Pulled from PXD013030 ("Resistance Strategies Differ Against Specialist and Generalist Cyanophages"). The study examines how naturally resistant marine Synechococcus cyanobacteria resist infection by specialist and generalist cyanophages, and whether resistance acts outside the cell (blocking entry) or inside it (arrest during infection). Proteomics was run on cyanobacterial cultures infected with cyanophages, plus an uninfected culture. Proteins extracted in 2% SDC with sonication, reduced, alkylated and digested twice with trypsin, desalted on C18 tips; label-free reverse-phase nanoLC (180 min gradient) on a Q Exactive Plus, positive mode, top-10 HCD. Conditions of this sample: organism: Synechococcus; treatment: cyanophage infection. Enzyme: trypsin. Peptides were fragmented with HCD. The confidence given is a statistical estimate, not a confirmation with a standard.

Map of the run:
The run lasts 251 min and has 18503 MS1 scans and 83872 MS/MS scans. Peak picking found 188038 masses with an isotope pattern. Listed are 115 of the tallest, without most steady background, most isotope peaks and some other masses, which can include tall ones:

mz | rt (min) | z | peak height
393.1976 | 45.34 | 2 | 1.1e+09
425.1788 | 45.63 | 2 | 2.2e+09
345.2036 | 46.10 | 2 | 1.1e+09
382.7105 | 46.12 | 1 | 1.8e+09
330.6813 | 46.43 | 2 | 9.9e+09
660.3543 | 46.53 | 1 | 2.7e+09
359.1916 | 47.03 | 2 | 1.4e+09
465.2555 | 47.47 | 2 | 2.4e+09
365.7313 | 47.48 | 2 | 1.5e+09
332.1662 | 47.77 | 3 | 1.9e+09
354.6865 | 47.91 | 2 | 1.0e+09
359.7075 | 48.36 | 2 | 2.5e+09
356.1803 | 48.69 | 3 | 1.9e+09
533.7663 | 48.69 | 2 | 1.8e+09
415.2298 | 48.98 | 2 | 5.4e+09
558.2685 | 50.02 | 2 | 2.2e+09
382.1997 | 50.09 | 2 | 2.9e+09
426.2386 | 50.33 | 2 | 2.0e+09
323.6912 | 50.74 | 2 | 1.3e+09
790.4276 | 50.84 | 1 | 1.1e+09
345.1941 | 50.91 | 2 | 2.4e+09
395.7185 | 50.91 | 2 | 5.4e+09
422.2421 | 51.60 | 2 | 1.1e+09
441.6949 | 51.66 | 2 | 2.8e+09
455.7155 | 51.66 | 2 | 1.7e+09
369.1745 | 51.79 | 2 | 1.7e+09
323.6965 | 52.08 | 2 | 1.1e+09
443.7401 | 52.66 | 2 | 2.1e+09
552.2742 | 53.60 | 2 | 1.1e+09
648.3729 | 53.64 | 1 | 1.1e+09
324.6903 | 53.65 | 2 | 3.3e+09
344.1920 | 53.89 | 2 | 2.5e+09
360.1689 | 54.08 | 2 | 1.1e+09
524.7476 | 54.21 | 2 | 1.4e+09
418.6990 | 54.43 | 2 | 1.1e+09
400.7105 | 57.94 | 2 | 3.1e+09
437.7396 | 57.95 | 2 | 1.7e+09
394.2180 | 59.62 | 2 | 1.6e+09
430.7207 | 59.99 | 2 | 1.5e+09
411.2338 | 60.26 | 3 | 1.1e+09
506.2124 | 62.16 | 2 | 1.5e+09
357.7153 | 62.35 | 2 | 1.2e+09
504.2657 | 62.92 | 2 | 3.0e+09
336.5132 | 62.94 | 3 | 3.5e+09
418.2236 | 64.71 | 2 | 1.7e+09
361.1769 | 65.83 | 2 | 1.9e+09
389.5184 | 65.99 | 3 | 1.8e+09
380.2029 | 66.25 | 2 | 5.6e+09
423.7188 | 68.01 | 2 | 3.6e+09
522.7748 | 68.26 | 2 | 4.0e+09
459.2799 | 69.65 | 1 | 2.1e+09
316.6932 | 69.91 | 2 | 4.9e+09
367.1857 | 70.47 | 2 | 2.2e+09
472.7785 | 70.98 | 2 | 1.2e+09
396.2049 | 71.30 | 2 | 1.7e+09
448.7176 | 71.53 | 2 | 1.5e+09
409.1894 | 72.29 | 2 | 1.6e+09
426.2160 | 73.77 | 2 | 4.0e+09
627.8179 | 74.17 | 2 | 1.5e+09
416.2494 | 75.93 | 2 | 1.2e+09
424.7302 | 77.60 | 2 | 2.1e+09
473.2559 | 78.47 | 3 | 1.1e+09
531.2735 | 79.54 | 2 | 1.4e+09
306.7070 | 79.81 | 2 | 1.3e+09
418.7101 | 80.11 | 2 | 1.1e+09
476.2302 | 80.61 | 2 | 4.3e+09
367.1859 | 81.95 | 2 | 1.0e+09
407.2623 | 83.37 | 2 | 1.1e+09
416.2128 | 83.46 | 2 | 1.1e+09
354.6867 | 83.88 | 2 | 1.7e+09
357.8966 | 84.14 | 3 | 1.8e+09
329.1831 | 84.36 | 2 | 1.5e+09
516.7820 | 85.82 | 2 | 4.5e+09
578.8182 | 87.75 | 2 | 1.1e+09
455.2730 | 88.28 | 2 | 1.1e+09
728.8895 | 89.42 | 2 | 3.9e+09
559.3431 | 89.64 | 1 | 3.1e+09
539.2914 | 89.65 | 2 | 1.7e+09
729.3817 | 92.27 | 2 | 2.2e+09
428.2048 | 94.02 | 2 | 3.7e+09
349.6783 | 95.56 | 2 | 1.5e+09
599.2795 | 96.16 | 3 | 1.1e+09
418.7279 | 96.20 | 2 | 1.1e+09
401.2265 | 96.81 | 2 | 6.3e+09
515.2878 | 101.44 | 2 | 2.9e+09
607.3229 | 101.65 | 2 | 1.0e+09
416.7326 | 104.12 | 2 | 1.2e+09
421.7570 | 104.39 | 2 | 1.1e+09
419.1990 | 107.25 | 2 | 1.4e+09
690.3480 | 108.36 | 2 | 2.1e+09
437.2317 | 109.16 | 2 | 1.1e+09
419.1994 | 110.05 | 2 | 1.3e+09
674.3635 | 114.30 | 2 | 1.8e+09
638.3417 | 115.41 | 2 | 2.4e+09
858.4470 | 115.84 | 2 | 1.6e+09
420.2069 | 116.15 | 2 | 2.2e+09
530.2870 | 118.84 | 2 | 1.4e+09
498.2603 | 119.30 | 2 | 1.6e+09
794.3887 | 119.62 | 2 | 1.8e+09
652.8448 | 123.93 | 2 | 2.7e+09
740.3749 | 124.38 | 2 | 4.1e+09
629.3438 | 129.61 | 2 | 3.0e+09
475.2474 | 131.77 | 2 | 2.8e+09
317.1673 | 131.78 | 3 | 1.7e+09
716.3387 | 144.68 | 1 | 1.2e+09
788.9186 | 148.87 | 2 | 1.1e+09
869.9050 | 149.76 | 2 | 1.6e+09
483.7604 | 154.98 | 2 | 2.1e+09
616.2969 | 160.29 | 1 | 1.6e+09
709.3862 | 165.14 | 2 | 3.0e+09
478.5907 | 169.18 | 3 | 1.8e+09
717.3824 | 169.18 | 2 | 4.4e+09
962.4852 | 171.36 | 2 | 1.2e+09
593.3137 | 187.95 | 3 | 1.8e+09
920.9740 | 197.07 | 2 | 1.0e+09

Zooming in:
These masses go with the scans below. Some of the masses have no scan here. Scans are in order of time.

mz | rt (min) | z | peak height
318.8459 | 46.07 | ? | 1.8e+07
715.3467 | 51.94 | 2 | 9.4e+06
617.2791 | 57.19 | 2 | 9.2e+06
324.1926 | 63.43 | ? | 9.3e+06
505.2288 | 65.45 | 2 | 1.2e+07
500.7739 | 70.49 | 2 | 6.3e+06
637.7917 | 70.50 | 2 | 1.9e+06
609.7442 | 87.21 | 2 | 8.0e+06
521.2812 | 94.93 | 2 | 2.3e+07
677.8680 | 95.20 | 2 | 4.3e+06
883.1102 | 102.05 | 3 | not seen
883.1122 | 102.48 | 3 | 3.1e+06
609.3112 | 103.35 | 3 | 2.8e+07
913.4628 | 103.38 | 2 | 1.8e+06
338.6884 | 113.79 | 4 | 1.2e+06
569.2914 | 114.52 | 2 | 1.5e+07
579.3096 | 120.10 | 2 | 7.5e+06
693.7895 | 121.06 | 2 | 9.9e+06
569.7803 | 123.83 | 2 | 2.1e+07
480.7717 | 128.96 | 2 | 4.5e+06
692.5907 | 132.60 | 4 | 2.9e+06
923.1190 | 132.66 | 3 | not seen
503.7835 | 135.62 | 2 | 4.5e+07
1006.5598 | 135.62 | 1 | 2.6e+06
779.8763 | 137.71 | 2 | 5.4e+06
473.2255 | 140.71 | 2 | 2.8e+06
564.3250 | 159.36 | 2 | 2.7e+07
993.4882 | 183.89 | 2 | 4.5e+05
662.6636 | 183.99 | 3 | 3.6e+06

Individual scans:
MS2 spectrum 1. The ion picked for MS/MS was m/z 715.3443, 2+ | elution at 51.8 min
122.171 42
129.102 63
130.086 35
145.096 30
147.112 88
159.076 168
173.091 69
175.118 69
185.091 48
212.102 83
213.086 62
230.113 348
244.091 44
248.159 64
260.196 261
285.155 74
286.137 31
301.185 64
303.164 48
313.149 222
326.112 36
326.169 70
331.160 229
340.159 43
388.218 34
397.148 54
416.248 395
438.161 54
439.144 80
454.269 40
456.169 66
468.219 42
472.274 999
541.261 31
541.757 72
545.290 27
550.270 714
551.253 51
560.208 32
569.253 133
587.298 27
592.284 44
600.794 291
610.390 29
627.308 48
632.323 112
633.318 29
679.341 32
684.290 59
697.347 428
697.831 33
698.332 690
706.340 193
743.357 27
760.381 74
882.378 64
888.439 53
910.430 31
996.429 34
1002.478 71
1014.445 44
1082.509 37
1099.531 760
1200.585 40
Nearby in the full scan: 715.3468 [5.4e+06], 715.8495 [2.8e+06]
Top candidate: TGATPNQQSEPATK
Certainty: 0.99
Fragment matches:
ion	m/z
y1-H2O	129.102
y1-NH3	130.086
int AT-CO	145.096
y1	147.112
b2	159.076
int AT	173.091
b3-H2O	212.102
b3	230.113
y2	248.159
y3-H2O	301.185
a4	303.164
b4-H2O	313.149
b4	331.160
int PNQ	340.159
y4	416.248
int PNQQ	468.219
y10-H2O++	541.261
y10-NH3++	541.757
y5	545.290
y10++	550.270
y11-NH3++	592.284
y11++	600.794
y12-H2O++	627.308
y6	632.323
int PNQQSE	684.290
precursor-H2O++	706.340
y7-NH3	743.357
y7	760.381
y8	888.439
b10-H2O	996.429
y9	1002.478
b10	1014.445
y10-NH3	1082.509
y10	1099.531
y11	1200.585

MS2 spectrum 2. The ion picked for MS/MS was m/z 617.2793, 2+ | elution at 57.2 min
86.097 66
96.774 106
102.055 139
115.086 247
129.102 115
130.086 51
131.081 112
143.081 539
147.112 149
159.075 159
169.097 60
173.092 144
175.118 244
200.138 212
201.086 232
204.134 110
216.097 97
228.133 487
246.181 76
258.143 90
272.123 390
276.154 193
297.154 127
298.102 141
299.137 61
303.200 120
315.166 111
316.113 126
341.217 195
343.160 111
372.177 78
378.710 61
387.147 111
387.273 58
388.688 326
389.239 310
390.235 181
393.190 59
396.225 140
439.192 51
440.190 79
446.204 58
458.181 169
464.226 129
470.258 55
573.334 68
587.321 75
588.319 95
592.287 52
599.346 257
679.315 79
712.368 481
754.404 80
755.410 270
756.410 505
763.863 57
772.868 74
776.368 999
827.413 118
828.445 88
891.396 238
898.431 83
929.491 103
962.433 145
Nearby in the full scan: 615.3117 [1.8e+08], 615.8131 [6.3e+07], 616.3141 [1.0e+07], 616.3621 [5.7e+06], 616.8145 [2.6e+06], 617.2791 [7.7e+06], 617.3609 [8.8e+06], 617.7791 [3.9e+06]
Top candidate: AAEADPSQAAM(+15.99)R
Certainty: 0.99
Fragment matches:
ion	m/z
imm E	102.055
a2	115.086
b2	143.081
y1	175.118
b3	272.123
int EAD-H2O	298.102
a4	315.166
int EAD	316.113
b4	343.160
int AEAD	387.147
y7++	388.688
y3	393.190
y8++	446.204
b5	458.181
y4	464.226
y5	592.287
y6	679.315
y7-CH4SO	712.368
y7	776.368
y8	891.396
y9-CH4SO	898.431
y9	962.433

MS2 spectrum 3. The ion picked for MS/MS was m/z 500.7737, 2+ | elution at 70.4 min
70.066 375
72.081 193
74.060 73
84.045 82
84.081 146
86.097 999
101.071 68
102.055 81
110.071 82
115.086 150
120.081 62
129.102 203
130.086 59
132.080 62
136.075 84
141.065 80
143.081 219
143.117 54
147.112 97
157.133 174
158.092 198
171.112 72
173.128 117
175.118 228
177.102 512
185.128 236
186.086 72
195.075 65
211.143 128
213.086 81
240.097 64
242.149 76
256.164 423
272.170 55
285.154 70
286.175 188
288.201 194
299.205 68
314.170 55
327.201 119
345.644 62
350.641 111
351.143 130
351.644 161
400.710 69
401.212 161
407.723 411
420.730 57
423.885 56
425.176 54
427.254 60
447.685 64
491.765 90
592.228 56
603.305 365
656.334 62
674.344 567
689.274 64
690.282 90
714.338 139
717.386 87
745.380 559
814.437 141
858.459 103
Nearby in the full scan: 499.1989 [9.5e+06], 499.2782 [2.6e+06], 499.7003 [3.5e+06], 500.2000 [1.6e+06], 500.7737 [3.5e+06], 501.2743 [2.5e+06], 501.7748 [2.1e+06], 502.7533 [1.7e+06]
Top candidate: AALAATTPER
Certainty: 0.99
Fragment matches:
ion	m/z
imm P	70.066
imm T	74.060
imm E-H2O	84.045
imm L/I	86.097
imm E	102.055
a2	115.086
b2	143.081
int AL-CO	157.133
y1-NH3	158.092
y1	175.118
int AL	185.128
b3	256.164
a4	299.205
b4	327.201
y3	401.212
y8-H2O++	420.730
precursor-H2O++	491.765
y5	603.305
y6-H2O	656.334
y6	674.344
y7	745.380
y8	858.459

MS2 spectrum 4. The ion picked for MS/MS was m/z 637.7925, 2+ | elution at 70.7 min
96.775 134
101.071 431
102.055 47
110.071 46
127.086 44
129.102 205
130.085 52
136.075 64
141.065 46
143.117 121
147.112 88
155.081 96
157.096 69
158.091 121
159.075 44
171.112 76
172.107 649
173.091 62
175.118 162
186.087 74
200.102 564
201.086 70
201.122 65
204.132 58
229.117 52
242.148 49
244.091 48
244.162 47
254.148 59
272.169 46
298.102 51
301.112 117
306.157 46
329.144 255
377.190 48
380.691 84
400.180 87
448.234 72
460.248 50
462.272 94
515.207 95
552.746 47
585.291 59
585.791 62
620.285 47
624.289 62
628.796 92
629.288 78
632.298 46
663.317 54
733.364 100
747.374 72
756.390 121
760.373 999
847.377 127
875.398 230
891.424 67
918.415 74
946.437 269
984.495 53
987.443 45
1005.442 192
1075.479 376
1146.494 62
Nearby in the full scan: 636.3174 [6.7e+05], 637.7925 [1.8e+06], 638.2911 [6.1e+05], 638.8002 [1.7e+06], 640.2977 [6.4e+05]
Top candidate: (+57.02)-AAEADPSQAAMR
Certainty: 0.70
Fragment matches:
ion	m/z
a1	101.071
imm E	102.055
y1-NH3	158.091
a2	172.107
int AE-CO	173.091
y1	175.118
b2	200.102
int AE	201.086
y2	306.157
b3	329.144
y3	377.190
y7++	380.691
b4	400.180
y4	448.234
b5	515.207
y6	663.317
y7	760.373
y8	875.398
y9	946.437
y10	1075.479

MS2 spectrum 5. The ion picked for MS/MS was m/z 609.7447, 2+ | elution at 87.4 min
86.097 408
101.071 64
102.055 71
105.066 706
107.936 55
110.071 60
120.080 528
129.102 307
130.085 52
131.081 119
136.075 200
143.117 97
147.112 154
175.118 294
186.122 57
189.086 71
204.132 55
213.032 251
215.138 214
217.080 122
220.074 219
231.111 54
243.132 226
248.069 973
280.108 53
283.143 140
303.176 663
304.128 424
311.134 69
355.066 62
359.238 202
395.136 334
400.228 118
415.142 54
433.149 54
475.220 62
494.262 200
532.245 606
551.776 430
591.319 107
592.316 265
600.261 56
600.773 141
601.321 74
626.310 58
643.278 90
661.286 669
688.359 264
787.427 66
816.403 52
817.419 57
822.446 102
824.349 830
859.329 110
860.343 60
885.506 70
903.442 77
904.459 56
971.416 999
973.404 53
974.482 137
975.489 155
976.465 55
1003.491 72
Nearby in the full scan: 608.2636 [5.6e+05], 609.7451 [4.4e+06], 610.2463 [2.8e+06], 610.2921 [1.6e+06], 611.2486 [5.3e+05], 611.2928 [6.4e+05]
Top candidate: SC(+57.02)FYEGGDQR
Certainty: 0.99
Fragment matches:
ion	m/z
imm Q	101.071
imm E	102.055
imm F	120.080
imm Y	136.075
y1	175.118
a2	220.074
b2	248.069
y2	303.176
b3	395.136
y4	475.220
y5	532.245
y6-H2O	643.278
y6	661.286
y7	824.349
y8	971.416

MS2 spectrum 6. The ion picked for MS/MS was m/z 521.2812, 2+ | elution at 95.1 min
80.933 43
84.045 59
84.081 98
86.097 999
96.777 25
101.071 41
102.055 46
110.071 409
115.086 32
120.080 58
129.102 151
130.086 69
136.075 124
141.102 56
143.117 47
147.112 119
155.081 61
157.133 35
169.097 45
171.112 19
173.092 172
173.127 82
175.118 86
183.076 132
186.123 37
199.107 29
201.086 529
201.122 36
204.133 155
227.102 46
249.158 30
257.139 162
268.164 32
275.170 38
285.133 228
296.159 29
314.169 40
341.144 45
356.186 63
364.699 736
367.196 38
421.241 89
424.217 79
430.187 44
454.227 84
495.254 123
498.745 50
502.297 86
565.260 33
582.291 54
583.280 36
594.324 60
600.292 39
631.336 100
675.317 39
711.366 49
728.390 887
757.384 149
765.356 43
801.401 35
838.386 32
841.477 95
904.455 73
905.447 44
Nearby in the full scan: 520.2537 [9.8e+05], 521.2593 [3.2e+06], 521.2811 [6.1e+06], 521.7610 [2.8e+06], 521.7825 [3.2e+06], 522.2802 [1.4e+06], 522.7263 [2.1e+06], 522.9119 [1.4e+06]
Top candidate: EALPENLQK
Certainty: 0.99
Fragment matches:
ion	m/z
imm E-H2O	84.045
imm K-NH3	84.081
imm L/I	86.097
imm Q	101.071
a1	102.055
y1-H2O	129.102
y1-NH3	130.086
y1	147.112
a2	173.092
b2-H2O	183.076
int PE-CO	199.107
b2	201.086
int PE	227.102
y2	275.170
b3-H2O	296.159
b3	314.169
int PEN	341.144
y6-NH3++	356.186
y6++	364.699
y7++	421.241
int LPEN	454.227
y4	502.297
y5	631.336
y6-NH3	711.366
y6	728.390
y7	841.477

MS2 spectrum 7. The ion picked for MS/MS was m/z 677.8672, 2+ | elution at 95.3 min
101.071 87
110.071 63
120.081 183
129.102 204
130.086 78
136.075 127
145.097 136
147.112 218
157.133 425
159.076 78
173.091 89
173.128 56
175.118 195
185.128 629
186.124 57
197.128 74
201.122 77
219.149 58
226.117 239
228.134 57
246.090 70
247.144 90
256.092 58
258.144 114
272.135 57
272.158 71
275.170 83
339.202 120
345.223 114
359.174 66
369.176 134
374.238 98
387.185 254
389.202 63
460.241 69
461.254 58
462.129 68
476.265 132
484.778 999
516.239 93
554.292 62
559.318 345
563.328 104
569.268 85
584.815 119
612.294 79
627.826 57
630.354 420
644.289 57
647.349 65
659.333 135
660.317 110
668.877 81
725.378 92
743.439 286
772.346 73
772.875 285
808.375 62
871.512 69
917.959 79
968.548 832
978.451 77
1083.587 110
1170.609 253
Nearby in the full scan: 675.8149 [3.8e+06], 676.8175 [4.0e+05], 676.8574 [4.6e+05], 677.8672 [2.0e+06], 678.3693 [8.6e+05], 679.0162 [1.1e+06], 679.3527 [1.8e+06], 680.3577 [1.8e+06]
Top candidate: LASDPQLAGQVQK
Certainty: 0.99
Fragment matches:
ion	m/z
imm Q	101.071
y1-H2O	129.102
y1-NH3	130.086
y1	147.112
a2	157.133
int AS	159.076
b2	185.128
int PQ	226.117
int QV	228.134
y2-NH3	258.144
b3	272.158
y2	275.170
int PQL	339.202
b4-H2O	369.176
y3	374.238
b4	387.185
y9-NH3++	476.265
y9++	484.778
y5	559.318
b6	612.294
y6	630.354
b7	725.378
y7	743.439
y9	968.548
y11	1170.609

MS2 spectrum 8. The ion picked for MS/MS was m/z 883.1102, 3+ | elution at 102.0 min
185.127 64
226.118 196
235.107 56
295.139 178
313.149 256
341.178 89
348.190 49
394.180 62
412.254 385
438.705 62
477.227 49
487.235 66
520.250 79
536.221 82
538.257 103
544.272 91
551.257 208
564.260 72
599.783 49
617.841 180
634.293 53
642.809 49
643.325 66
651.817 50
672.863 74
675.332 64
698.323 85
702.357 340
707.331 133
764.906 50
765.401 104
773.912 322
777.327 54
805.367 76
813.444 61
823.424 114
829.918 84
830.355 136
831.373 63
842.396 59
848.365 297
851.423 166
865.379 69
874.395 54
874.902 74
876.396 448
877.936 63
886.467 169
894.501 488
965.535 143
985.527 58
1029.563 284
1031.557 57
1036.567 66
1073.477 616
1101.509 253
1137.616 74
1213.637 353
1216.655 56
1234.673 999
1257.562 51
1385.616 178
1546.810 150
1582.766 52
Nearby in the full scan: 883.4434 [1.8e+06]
Top candidate: M(+15.99)HPIS(-18.01)PGSAPQPSQPTAAPTAAAAPPAK
Certainty: 0.20
Alternative assignments: M(+15.99)HPISPGS(-18.01)APQPSQPTAAPTAAAAPPAK - 0.15
Fragment matches (first sequence):
ion	m/z
int PQ	226.118
int QPS-H2O	295.139
int QPS	313.149
int PTAA	341.178
b8-H2O++	394.180
y4	412.254
b9++	438.705
b4-H2O	477.227
b10++	487.235
int PQPSQ	538.257
b11++	551.257
b5	564.260
b12++	599.783
y14++	617.841
b13-H2O++	634.293
y15-H2O++	672.863
b14-H2O++	698.323
b14++	707.331
y17-H2O++	764.906
y17-NH3++	765.401
y17++	773.912
b8	805.367
b9	876.396
y19++	886.467
y10	894.501
y11	965.535
y12	1036.567
b11	1101.509
y13	1137.616
y14-H2O	1216.655
y14	1234.673
y17	1546.810

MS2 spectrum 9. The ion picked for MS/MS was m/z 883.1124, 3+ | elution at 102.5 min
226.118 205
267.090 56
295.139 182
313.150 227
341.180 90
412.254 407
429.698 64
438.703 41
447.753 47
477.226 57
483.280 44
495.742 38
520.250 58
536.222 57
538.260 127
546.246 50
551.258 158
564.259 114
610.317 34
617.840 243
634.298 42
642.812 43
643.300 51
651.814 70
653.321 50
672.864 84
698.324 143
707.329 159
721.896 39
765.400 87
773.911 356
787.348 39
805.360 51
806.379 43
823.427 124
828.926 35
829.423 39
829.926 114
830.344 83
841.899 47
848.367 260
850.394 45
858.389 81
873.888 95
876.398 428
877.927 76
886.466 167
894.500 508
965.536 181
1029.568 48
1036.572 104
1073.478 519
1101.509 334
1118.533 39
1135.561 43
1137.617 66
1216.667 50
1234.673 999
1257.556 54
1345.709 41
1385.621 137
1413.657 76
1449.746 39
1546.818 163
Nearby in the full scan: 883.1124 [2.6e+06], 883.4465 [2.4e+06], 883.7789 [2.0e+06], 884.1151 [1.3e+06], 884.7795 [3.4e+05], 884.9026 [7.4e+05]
Top candidate: no peptide assigned

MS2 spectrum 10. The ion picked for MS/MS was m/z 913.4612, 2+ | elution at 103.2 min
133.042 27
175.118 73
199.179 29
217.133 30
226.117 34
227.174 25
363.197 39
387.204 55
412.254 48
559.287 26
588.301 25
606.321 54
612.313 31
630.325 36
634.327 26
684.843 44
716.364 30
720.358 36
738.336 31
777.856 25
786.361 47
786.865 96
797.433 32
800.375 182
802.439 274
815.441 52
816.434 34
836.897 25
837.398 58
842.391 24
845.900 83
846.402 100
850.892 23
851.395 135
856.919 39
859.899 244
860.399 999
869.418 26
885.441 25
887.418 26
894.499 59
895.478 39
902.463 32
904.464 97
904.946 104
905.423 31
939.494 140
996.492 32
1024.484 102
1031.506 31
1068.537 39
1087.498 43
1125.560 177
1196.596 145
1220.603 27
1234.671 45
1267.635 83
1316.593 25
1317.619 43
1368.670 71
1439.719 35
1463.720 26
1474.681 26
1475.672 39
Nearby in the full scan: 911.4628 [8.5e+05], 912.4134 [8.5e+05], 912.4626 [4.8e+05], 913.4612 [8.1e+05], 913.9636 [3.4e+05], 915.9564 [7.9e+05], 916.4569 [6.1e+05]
Top candidate: LLC(+57.02)ATAAGEHPVSGVSTR
Certainty: 0.99
Fragment matches:
ion	m/z
imm C(cam)	133.042
y1	175.118
a2	199.179
b2	227.174
y3	363.197
b3	387.204
b5	559.287
y6-H2O	588.301
y6	606.321
b6-H2O	612.313
b6	630.325
y14++	684.843
y15++	720.358
y16++	800.375
y8	802.439
y17++	856.919
b9-H2O	869.418
b9	887.418
precursor-H2O++	904.464
precursor-NH3++	904.946
y9	939.494
a10	996.492
b10	1024.484
y10	1068.537
y11	1125.560
y12	1196.596
b12	1220.603
y13	1267.635
y14	1368.670
y15	1439.719
b15	1463.720

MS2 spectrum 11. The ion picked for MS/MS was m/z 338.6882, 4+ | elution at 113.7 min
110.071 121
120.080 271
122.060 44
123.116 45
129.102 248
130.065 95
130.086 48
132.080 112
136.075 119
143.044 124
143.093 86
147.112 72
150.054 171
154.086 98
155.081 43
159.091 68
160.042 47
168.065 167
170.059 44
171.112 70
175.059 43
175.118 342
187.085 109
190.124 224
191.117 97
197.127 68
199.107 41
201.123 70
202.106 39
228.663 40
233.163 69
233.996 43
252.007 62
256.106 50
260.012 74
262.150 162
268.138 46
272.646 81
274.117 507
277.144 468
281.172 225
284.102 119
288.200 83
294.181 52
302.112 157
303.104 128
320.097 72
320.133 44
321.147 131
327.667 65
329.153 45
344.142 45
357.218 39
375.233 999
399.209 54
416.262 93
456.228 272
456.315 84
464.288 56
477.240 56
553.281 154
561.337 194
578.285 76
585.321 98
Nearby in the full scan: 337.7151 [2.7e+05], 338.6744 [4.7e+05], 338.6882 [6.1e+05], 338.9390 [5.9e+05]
Top candidate: LKLDDLTPGSHR
Certainty: 0.99
Fragment matches:
ion	m/z
imm H	110.071
y1	175.118
y5-H2O++	268.138
y5++	277.144
y6++	327.667
int LDD	344.142
y3	399.209
y4	456.228
y5	553.281
b5	585.321

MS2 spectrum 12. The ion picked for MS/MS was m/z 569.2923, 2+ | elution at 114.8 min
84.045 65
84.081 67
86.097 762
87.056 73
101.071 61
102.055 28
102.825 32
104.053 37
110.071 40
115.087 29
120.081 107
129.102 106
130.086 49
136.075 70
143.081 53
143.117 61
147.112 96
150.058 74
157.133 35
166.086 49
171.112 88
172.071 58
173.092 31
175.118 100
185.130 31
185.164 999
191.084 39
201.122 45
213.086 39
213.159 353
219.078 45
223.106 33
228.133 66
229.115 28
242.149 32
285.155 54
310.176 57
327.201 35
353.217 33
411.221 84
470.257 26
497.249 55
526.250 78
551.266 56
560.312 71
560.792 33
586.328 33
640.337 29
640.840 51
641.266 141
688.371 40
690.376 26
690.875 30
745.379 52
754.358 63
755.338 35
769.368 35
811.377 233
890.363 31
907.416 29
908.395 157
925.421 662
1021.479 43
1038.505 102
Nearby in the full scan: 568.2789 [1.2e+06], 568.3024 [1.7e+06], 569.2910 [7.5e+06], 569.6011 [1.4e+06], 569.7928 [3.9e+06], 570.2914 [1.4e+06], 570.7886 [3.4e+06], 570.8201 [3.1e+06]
Top candidate: VLNGLDDTYK
Certainty: 0.99
Fragment matches:
ion	m/z
imm K-NH3	84.081
imm L/I	86.097
imm N	87.056
y1-H2O	129.102
y1-NH3	130.086
imm Y	136.075
int GL-CO	143.117
y1	147.112
int GL	171.112
int NG	172.071
a2	185.164
int LD-CO	201.122
b2	213.159
int LN	228.133
int LD	229.115
int LNG	285.155
y2	310.176
b3	327.201
y3	411.221
y4	526.250
y6	754.358
y7	811.377
y8-H2O	907.416
y8-NH3	908.395
y8	925.421
y9-NH3	1021.479
y9	1038.505

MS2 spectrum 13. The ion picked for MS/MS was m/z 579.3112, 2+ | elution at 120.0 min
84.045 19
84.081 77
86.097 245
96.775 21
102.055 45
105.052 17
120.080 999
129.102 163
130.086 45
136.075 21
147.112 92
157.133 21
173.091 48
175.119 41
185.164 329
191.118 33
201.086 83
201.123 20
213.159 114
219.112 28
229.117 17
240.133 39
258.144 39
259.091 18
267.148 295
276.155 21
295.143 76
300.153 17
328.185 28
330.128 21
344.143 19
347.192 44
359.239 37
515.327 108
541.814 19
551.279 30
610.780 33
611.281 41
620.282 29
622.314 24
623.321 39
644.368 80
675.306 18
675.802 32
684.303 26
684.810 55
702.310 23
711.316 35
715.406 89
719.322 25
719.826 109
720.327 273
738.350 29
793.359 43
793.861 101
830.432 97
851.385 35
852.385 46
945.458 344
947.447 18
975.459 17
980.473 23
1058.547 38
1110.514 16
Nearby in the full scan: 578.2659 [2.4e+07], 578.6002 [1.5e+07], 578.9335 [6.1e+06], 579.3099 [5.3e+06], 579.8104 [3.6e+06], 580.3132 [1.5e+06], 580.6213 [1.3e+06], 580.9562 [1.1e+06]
Top candidate: VLDDAEGVALR
Certainty: 0.99
Fragment matches:
ion	m/z
imm E-H2O	84.045
imm L/I	86.097
imm E	102.055
y1	175.119
a2	185.164
b2	213.159
b3	328.185
int LDD	344.143
y3	359.239
y5	515.327
y6	644.368
y7	715.406
y8	830.432
y9	945.458
y10	1058.547

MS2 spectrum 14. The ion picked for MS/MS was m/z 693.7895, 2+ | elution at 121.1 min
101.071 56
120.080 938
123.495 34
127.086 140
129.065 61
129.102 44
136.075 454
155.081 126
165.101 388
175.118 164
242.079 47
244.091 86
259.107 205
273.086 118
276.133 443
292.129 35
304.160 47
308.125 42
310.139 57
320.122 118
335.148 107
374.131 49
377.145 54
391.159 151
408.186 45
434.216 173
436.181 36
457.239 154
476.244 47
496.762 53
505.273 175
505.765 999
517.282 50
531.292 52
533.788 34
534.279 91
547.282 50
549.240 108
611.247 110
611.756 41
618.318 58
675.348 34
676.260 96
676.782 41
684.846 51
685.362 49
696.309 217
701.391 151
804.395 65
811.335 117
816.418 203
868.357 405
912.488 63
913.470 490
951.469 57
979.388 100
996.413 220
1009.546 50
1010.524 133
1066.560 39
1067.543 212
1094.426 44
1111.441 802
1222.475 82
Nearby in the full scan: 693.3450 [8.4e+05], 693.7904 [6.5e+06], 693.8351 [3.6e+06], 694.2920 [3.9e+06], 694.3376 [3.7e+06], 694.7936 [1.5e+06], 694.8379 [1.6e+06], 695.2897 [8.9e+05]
Top candidate: FQDQGDFDVC(+57.02)R
Certainty: 0.99
Fragment matches:
ion	m/z
imm Q	101.071
imm F	120.080
y1	175.118
int QD	244.091
b2-NH3	259.107
b2	276.133
int GDF	320.122
y2	335.148
b3-NH3	374.131
b3	391.159
y3	434.216
y4	549.240
y10-H2O++	611.247
y5	696.309
y6	811.335
y7	868.357
y8-NH3	979.388
y8	996.413
y9	1111.441
y10-NH3	1222.475

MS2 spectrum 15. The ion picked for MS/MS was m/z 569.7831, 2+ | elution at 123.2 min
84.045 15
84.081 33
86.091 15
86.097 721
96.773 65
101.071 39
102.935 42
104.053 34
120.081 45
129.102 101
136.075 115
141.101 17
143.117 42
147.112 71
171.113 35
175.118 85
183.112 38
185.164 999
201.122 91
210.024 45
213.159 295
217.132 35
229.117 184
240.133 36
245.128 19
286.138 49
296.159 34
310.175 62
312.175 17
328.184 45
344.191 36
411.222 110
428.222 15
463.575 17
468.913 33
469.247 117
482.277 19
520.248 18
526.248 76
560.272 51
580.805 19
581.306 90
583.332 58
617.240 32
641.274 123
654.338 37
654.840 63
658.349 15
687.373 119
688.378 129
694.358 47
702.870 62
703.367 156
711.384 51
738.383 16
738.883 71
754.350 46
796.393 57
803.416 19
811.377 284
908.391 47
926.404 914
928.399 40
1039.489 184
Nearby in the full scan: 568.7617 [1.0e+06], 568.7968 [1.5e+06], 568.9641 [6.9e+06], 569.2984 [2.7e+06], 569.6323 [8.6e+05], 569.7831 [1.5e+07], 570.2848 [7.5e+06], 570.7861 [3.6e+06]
Against scan 12, this peptide measures about 0.98 Da heavier. The peaks in common include that scan's b2, y1, y2, y3, y4 and y7. Moved by the same mass: scan 12's b3 to 328.184, y8 to 926.404, y9 to 1039.489.
Top candidate: VLN(+0.98)GLDDTYK
Certainty: 0.99
Fragment matches:
ion	m/z
imm K-NH3	84.081
imm L/I	86.097
y1-H2O	129.102
imm Y	136.075
int GL-CO	143.117
y1	147.112
int GL	171.113
a2	185.164
int LN(+0.98)-CO	201.122
b2	213.159
int LN(+0.98)	229.117
int LN(+0.98)G	286.138
y2	310.175
b3	328.184
y3	411.222
y9++	520.248
y4	526.248
y5	641.274
y7	811.377
y8-H2O	908.391
y8	926.404
y9	1039.489

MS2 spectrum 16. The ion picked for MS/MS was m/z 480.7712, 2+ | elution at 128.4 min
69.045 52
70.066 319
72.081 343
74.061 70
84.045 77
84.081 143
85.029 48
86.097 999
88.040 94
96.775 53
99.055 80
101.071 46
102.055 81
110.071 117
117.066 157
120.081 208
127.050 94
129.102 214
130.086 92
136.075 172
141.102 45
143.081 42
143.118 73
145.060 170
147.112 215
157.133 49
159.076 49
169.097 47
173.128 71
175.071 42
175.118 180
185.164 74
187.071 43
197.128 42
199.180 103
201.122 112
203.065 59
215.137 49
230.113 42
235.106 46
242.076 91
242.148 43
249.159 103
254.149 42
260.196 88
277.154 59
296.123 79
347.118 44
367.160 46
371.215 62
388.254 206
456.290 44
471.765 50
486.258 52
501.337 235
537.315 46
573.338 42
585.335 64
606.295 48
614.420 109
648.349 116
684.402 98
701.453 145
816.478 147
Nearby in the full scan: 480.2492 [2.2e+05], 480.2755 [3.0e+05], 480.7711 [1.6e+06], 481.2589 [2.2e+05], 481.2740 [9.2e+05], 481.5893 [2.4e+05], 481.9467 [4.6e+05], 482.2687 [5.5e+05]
Top candidate: GSN(+0.98)SLIGAIK
Certainty: 0.99
Fragment matches:
ion	m/z
imm K-NH3	84.081
imm L/I	86.097
a2	117.066
b2-H2O	127.050
y1-H2O	129.102
y1-NH3	130.086
b2	145.060
y1	147.112
int SL-CO	173.128
int SN(+0.98)-CO	175.071
int SL	201.122
int SN(+0.98)	203.065
b3-H2O	242.076
int IGA	242.148
y2	260.196
b4	347.118
y4	388.254
precursor-H2O++	471.765
y5	501.337
y6	614.420
y7	701.453
y8	816.478

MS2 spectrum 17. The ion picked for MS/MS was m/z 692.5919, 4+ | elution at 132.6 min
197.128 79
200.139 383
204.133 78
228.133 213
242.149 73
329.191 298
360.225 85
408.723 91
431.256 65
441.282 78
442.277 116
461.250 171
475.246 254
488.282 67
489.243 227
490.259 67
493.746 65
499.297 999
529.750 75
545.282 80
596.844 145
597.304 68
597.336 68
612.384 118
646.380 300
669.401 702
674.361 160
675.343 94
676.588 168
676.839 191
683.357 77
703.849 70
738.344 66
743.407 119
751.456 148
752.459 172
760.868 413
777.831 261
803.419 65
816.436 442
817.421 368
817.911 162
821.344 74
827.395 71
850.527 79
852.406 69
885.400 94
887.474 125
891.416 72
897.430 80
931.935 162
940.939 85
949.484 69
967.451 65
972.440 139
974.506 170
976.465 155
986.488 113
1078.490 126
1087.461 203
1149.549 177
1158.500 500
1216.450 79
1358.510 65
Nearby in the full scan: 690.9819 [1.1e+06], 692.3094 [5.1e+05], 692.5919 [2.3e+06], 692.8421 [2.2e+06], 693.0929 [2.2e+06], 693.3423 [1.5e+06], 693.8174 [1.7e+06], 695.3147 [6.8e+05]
Top candidate: KGLAASSQNEYKENLC(+57.02)SAM(+15.99)GIGIGPR
Certainty: 0.99
Fragment matches:
ion	m/z
int NL-CO	200.139
int NL	228.133
int GLA	242.149
y3	329.191
y8++	408.723
b5	441.282
y4	442.277
b10++	493.746
y5	499.297
b15+++	545.282
b7-H2O	597.336
y6	612.384
y7	669.401
precursor-CH4SO++++	676.588
precursor-CH4SO++++ isotope	676.839
b13++	703.849
b8	743.407
b14++	760.868
y8	816.436
b15++	817.421
y9	887.474
b16++	897.430
b17-H2O++	931.935
b17++	940.939
b18-H2O++	967.451
y10	974.506
b18++	976.465
b10	986.488
b20++	1078.490
b11	1149.549

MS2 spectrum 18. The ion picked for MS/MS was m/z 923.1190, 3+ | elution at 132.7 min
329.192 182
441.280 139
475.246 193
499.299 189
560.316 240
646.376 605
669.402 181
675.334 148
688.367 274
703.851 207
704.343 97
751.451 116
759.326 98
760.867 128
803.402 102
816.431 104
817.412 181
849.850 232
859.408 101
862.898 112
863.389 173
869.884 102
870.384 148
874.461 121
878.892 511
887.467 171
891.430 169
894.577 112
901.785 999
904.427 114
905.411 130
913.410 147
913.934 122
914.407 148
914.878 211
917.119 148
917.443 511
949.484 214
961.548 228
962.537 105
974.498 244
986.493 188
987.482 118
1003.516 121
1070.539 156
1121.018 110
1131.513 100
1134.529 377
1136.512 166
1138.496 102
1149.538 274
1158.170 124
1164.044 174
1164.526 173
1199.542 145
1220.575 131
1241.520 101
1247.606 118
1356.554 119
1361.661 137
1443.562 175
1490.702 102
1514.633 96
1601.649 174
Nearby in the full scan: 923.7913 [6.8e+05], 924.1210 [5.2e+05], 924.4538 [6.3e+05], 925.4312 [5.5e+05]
Same neutral mass as scan 17, at another charge and at about the same time. Shared peaks include that scan's b14++, b15++, y3, y5, y7, y8, y9 and y10.
Top candidate: KGLAASSQNEYKENLC(+57.02)SAM(+15.99)GIGIGPR
Certainty: 0.99
Fragment matches:
ion	m/z
y3	329.192
b5	441.280
y5	499.299
y7	669.402
b13++	703.851
b14++	760.867
y8	816.431
b15++	817.412
y9	887.467
y16++	891.430
precursor-CH4SO+++	901.785
precursor-H2O+++	917.119
precursor-NH3+++	917.443
y10	974.498
b10	986.493
y11-CH4SO	1070.539
y11	1134.529
b11	1149.538
y21++	1164.044
y22++	1199.542
y12	1247.606
y13	1361.661
y14	1490.702

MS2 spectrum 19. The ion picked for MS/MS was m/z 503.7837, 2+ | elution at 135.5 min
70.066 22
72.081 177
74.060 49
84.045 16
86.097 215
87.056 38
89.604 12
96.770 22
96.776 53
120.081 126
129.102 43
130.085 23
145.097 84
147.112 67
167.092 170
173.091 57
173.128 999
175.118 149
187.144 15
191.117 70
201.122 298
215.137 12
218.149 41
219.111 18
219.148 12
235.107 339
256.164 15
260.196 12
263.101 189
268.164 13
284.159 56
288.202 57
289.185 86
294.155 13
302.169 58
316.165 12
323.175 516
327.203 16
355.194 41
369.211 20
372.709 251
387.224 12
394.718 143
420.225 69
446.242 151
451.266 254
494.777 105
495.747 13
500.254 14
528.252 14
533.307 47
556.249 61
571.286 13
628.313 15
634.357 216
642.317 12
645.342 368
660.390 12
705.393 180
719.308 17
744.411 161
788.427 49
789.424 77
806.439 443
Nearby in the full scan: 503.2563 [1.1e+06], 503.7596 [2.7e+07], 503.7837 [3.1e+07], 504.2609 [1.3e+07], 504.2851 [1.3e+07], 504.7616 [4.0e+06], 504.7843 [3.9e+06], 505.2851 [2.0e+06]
Top candidate: SLTATLMAAK
Certainty: 0.99
Fragment matches:
ion	m/z
imm T	74.060
imm L/I	86.097
y1-H2O	129.102
y1-NH3	130.085
int TA-CO	145.097
y1	147.112
int TA	173.091
a2	173.128
int LT-CO	187.144
b2	201.122
int LT	215.137
y2	218.149
b3-H2O	284.159
y3	289.185
b3	302.169
int LMA	316.165
b4-H2O	355.194
int LTAT	387.224
y8-H2O++	394.718
y4	420.225
precursor-H2O++	494.777
y5	533.307
y6	634.357
y7	705.393
y8-H2O	788.427
y8	806.439

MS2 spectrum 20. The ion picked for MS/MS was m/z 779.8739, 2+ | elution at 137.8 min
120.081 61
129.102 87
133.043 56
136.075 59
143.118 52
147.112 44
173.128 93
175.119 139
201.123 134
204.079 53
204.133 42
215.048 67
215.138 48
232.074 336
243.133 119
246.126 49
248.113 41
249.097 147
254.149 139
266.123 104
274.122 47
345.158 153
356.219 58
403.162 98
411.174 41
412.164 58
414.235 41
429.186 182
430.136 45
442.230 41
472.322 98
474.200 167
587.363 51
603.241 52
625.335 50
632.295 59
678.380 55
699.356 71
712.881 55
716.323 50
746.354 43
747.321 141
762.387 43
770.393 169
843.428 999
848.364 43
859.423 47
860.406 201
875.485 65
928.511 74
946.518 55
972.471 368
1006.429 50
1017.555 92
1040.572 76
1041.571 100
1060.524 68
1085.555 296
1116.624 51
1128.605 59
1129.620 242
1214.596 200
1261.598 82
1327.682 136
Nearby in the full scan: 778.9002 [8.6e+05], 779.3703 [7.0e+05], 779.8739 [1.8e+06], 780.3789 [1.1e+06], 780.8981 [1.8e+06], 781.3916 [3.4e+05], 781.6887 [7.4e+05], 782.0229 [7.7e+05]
Top candidate: AC(+57.02)LELEPNETNLR
Certainty: 0.90
Fragment matches:
ion	m/z
imm C(cam)	133.043
y1	175.119
a2	204.079
int LE-CO	215.138
b2	232.074
int LE	243.133
int C(+57.02)L-CO	246.126
int C(+57.02)L	274.122
b3	345.158
int LEL	356.219
int C(+57.02)LE	403.162
b4	474.200
b6	716.323
y7	843.428
y8	972.471
y9	1085.555
y10	1214.596
y11	1327.682

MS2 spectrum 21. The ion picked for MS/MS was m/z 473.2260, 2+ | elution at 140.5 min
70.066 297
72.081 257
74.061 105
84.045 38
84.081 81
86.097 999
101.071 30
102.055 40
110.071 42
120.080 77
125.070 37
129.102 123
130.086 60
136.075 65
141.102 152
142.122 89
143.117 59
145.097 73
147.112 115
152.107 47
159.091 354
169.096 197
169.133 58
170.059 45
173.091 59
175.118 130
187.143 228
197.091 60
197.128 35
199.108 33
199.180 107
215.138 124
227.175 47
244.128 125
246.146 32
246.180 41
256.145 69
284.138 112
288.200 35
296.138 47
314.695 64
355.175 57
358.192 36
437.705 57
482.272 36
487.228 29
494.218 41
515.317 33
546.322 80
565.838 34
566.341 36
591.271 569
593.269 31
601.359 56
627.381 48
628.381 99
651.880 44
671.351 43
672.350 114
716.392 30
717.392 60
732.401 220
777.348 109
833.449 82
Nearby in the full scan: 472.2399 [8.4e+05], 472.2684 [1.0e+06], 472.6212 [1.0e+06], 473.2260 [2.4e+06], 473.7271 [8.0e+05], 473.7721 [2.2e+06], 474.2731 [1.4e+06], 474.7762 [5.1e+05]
Top candidate: APWPGMMR
Certainty: 0.99
Fragment matches:
ion	m/z
imm P	70.066
a2	141.102
imm W	159.091
b2	169.096
y1	175.118
y5++	296.138
b3	355.175
y7++	437.705
y4	494.218
y5	591.271
y6	777.348

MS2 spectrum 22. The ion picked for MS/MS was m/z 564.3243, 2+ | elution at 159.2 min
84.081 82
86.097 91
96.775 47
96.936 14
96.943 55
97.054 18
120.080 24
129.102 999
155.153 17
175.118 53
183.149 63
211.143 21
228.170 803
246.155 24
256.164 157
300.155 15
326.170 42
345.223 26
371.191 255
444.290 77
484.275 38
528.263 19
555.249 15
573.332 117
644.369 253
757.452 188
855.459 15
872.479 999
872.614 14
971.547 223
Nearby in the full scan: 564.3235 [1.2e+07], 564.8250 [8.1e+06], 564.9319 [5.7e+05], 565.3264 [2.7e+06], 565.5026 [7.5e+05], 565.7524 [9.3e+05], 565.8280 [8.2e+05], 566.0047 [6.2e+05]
Top candidate: (+57.02)-VVDLAEVVAR
Certainty: 0.80
Fragment matches:
ion	m/z
imm L/I	86.097
a1	129.102
y1	175.118
a2	228.170
y2	246.155
b2	256.164
int DLA	300.155
y3	345.223
b3	371.191
y4	444.290
b4	484.275
y5	573.332
y6	644.369
y7	757.452
y8-NH3	855.459
y8	872.479
y9	971.547

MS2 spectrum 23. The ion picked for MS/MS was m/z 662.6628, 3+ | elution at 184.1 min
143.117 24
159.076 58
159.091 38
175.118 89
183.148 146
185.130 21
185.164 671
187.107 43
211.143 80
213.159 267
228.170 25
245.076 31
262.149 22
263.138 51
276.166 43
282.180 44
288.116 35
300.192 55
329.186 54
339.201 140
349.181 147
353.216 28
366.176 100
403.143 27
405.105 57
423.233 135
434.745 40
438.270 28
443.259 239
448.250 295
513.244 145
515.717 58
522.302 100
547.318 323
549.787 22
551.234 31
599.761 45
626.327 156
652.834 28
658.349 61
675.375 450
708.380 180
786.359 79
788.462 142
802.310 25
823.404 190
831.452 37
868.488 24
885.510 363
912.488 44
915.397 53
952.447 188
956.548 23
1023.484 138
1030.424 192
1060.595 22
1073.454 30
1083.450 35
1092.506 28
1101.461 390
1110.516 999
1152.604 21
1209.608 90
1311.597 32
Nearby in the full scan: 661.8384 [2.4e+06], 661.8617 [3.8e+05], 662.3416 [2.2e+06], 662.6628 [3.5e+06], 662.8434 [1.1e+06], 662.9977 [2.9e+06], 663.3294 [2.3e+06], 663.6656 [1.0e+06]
Top candidate: DLHFIC(+57.02)EDAPLQVVSSR
Certainty: 0.99
Fragment matches:
ion	m/z
y1	175.118
int PL-CO	183.148
int VS	187.107
int PL	211.143
int ED	245.076
y2	262.149
int APL	282.180
y6-H2O++	329.186
int PLQ	339.201
y3	349.181
b3	366.176
int C(+57.02)ED	405.105
y8-NH3++	434.745
int PLQV	438.270
y8++	443.259
y4	448.250
b4	513.244
b8++	515.717
y5	547.318
b9++	551.234
b10++	599.761
b5	626.327
y6-NH3	658.349
y6	675.375
b6	786.359
y7	788.462
y8-NH3	868.488
y8	885.510
b7	915.397
y9	956.548
b8	1030.424
b9-H2O	1083.450
b9	1101.461
b11	1311.597
Apparently also in the isolation window: LVSAEDWVFTR (2+), giving b2 213.159, y2 276.166, b3 300.192, y3 423.233, y4 522.302, y5 708.380, y6 823.404, y7 952.447, y8 1023.484, y9 1110.516

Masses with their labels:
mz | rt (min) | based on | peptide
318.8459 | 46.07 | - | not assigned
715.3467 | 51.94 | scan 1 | TGATPNQQSEPATK
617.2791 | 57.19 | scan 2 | AAEADPSQAAM(+15.99)R
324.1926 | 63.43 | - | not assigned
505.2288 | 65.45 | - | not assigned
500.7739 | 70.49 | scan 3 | AALAATTPER
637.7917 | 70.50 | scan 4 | (+57.02)-AAEADPSQAAMR (uncertain)
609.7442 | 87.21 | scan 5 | SC(+57.02)FYEGGDQR
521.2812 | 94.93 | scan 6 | EALPENLQK
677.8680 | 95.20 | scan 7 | LASDPQLAGQVQK
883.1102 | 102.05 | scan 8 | M(+15.99)HPIS(-18.01)PGSAPQPSQPTAAPTAAAAPPAK (only a guess)
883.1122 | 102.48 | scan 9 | not assigned
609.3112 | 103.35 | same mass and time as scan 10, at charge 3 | LLC(+57.02)ATAAGEHPVSGVSTR
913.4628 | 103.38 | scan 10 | LLC(+57.02)ATAAGEHPVSGVSTR
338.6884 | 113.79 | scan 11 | LKLDDLTPGSHR
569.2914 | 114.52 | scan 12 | VLNGLDDTYK
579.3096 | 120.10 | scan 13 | VLDDAEGVALR
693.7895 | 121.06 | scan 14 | FQDQGDFDVC(+57.02)R
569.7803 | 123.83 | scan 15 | VLN(+0.98)GLDDTYK
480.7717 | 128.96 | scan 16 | GSN(+0.98)SLIGAIK
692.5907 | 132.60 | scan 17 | KGLAASSQNEYKENLC(+57.02)SAM(+15.99)GIGIGPR
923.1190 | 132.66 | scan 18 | KGLAASSQNEYKENLC(+57.02)SAM(+15.99)GIGIGPR
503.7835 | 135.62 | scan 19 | SLTATLMAAK
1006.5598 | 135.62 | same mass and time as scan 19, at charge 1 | SLTATLMAAK
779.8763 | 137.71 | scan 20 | AC(+57.02)LELEPNETNLR
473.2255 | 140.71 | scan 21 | APWPGMMR
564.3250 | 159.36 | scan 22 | (+57.02)-VVDLAEVVAR (uncertain)
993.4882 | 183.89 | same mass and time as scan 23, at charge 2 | DLHFIC(+57.02)EDAPLQVVSSR
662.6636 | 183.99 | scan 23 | DLHFIC(+57.02)EDAPLQVVSSR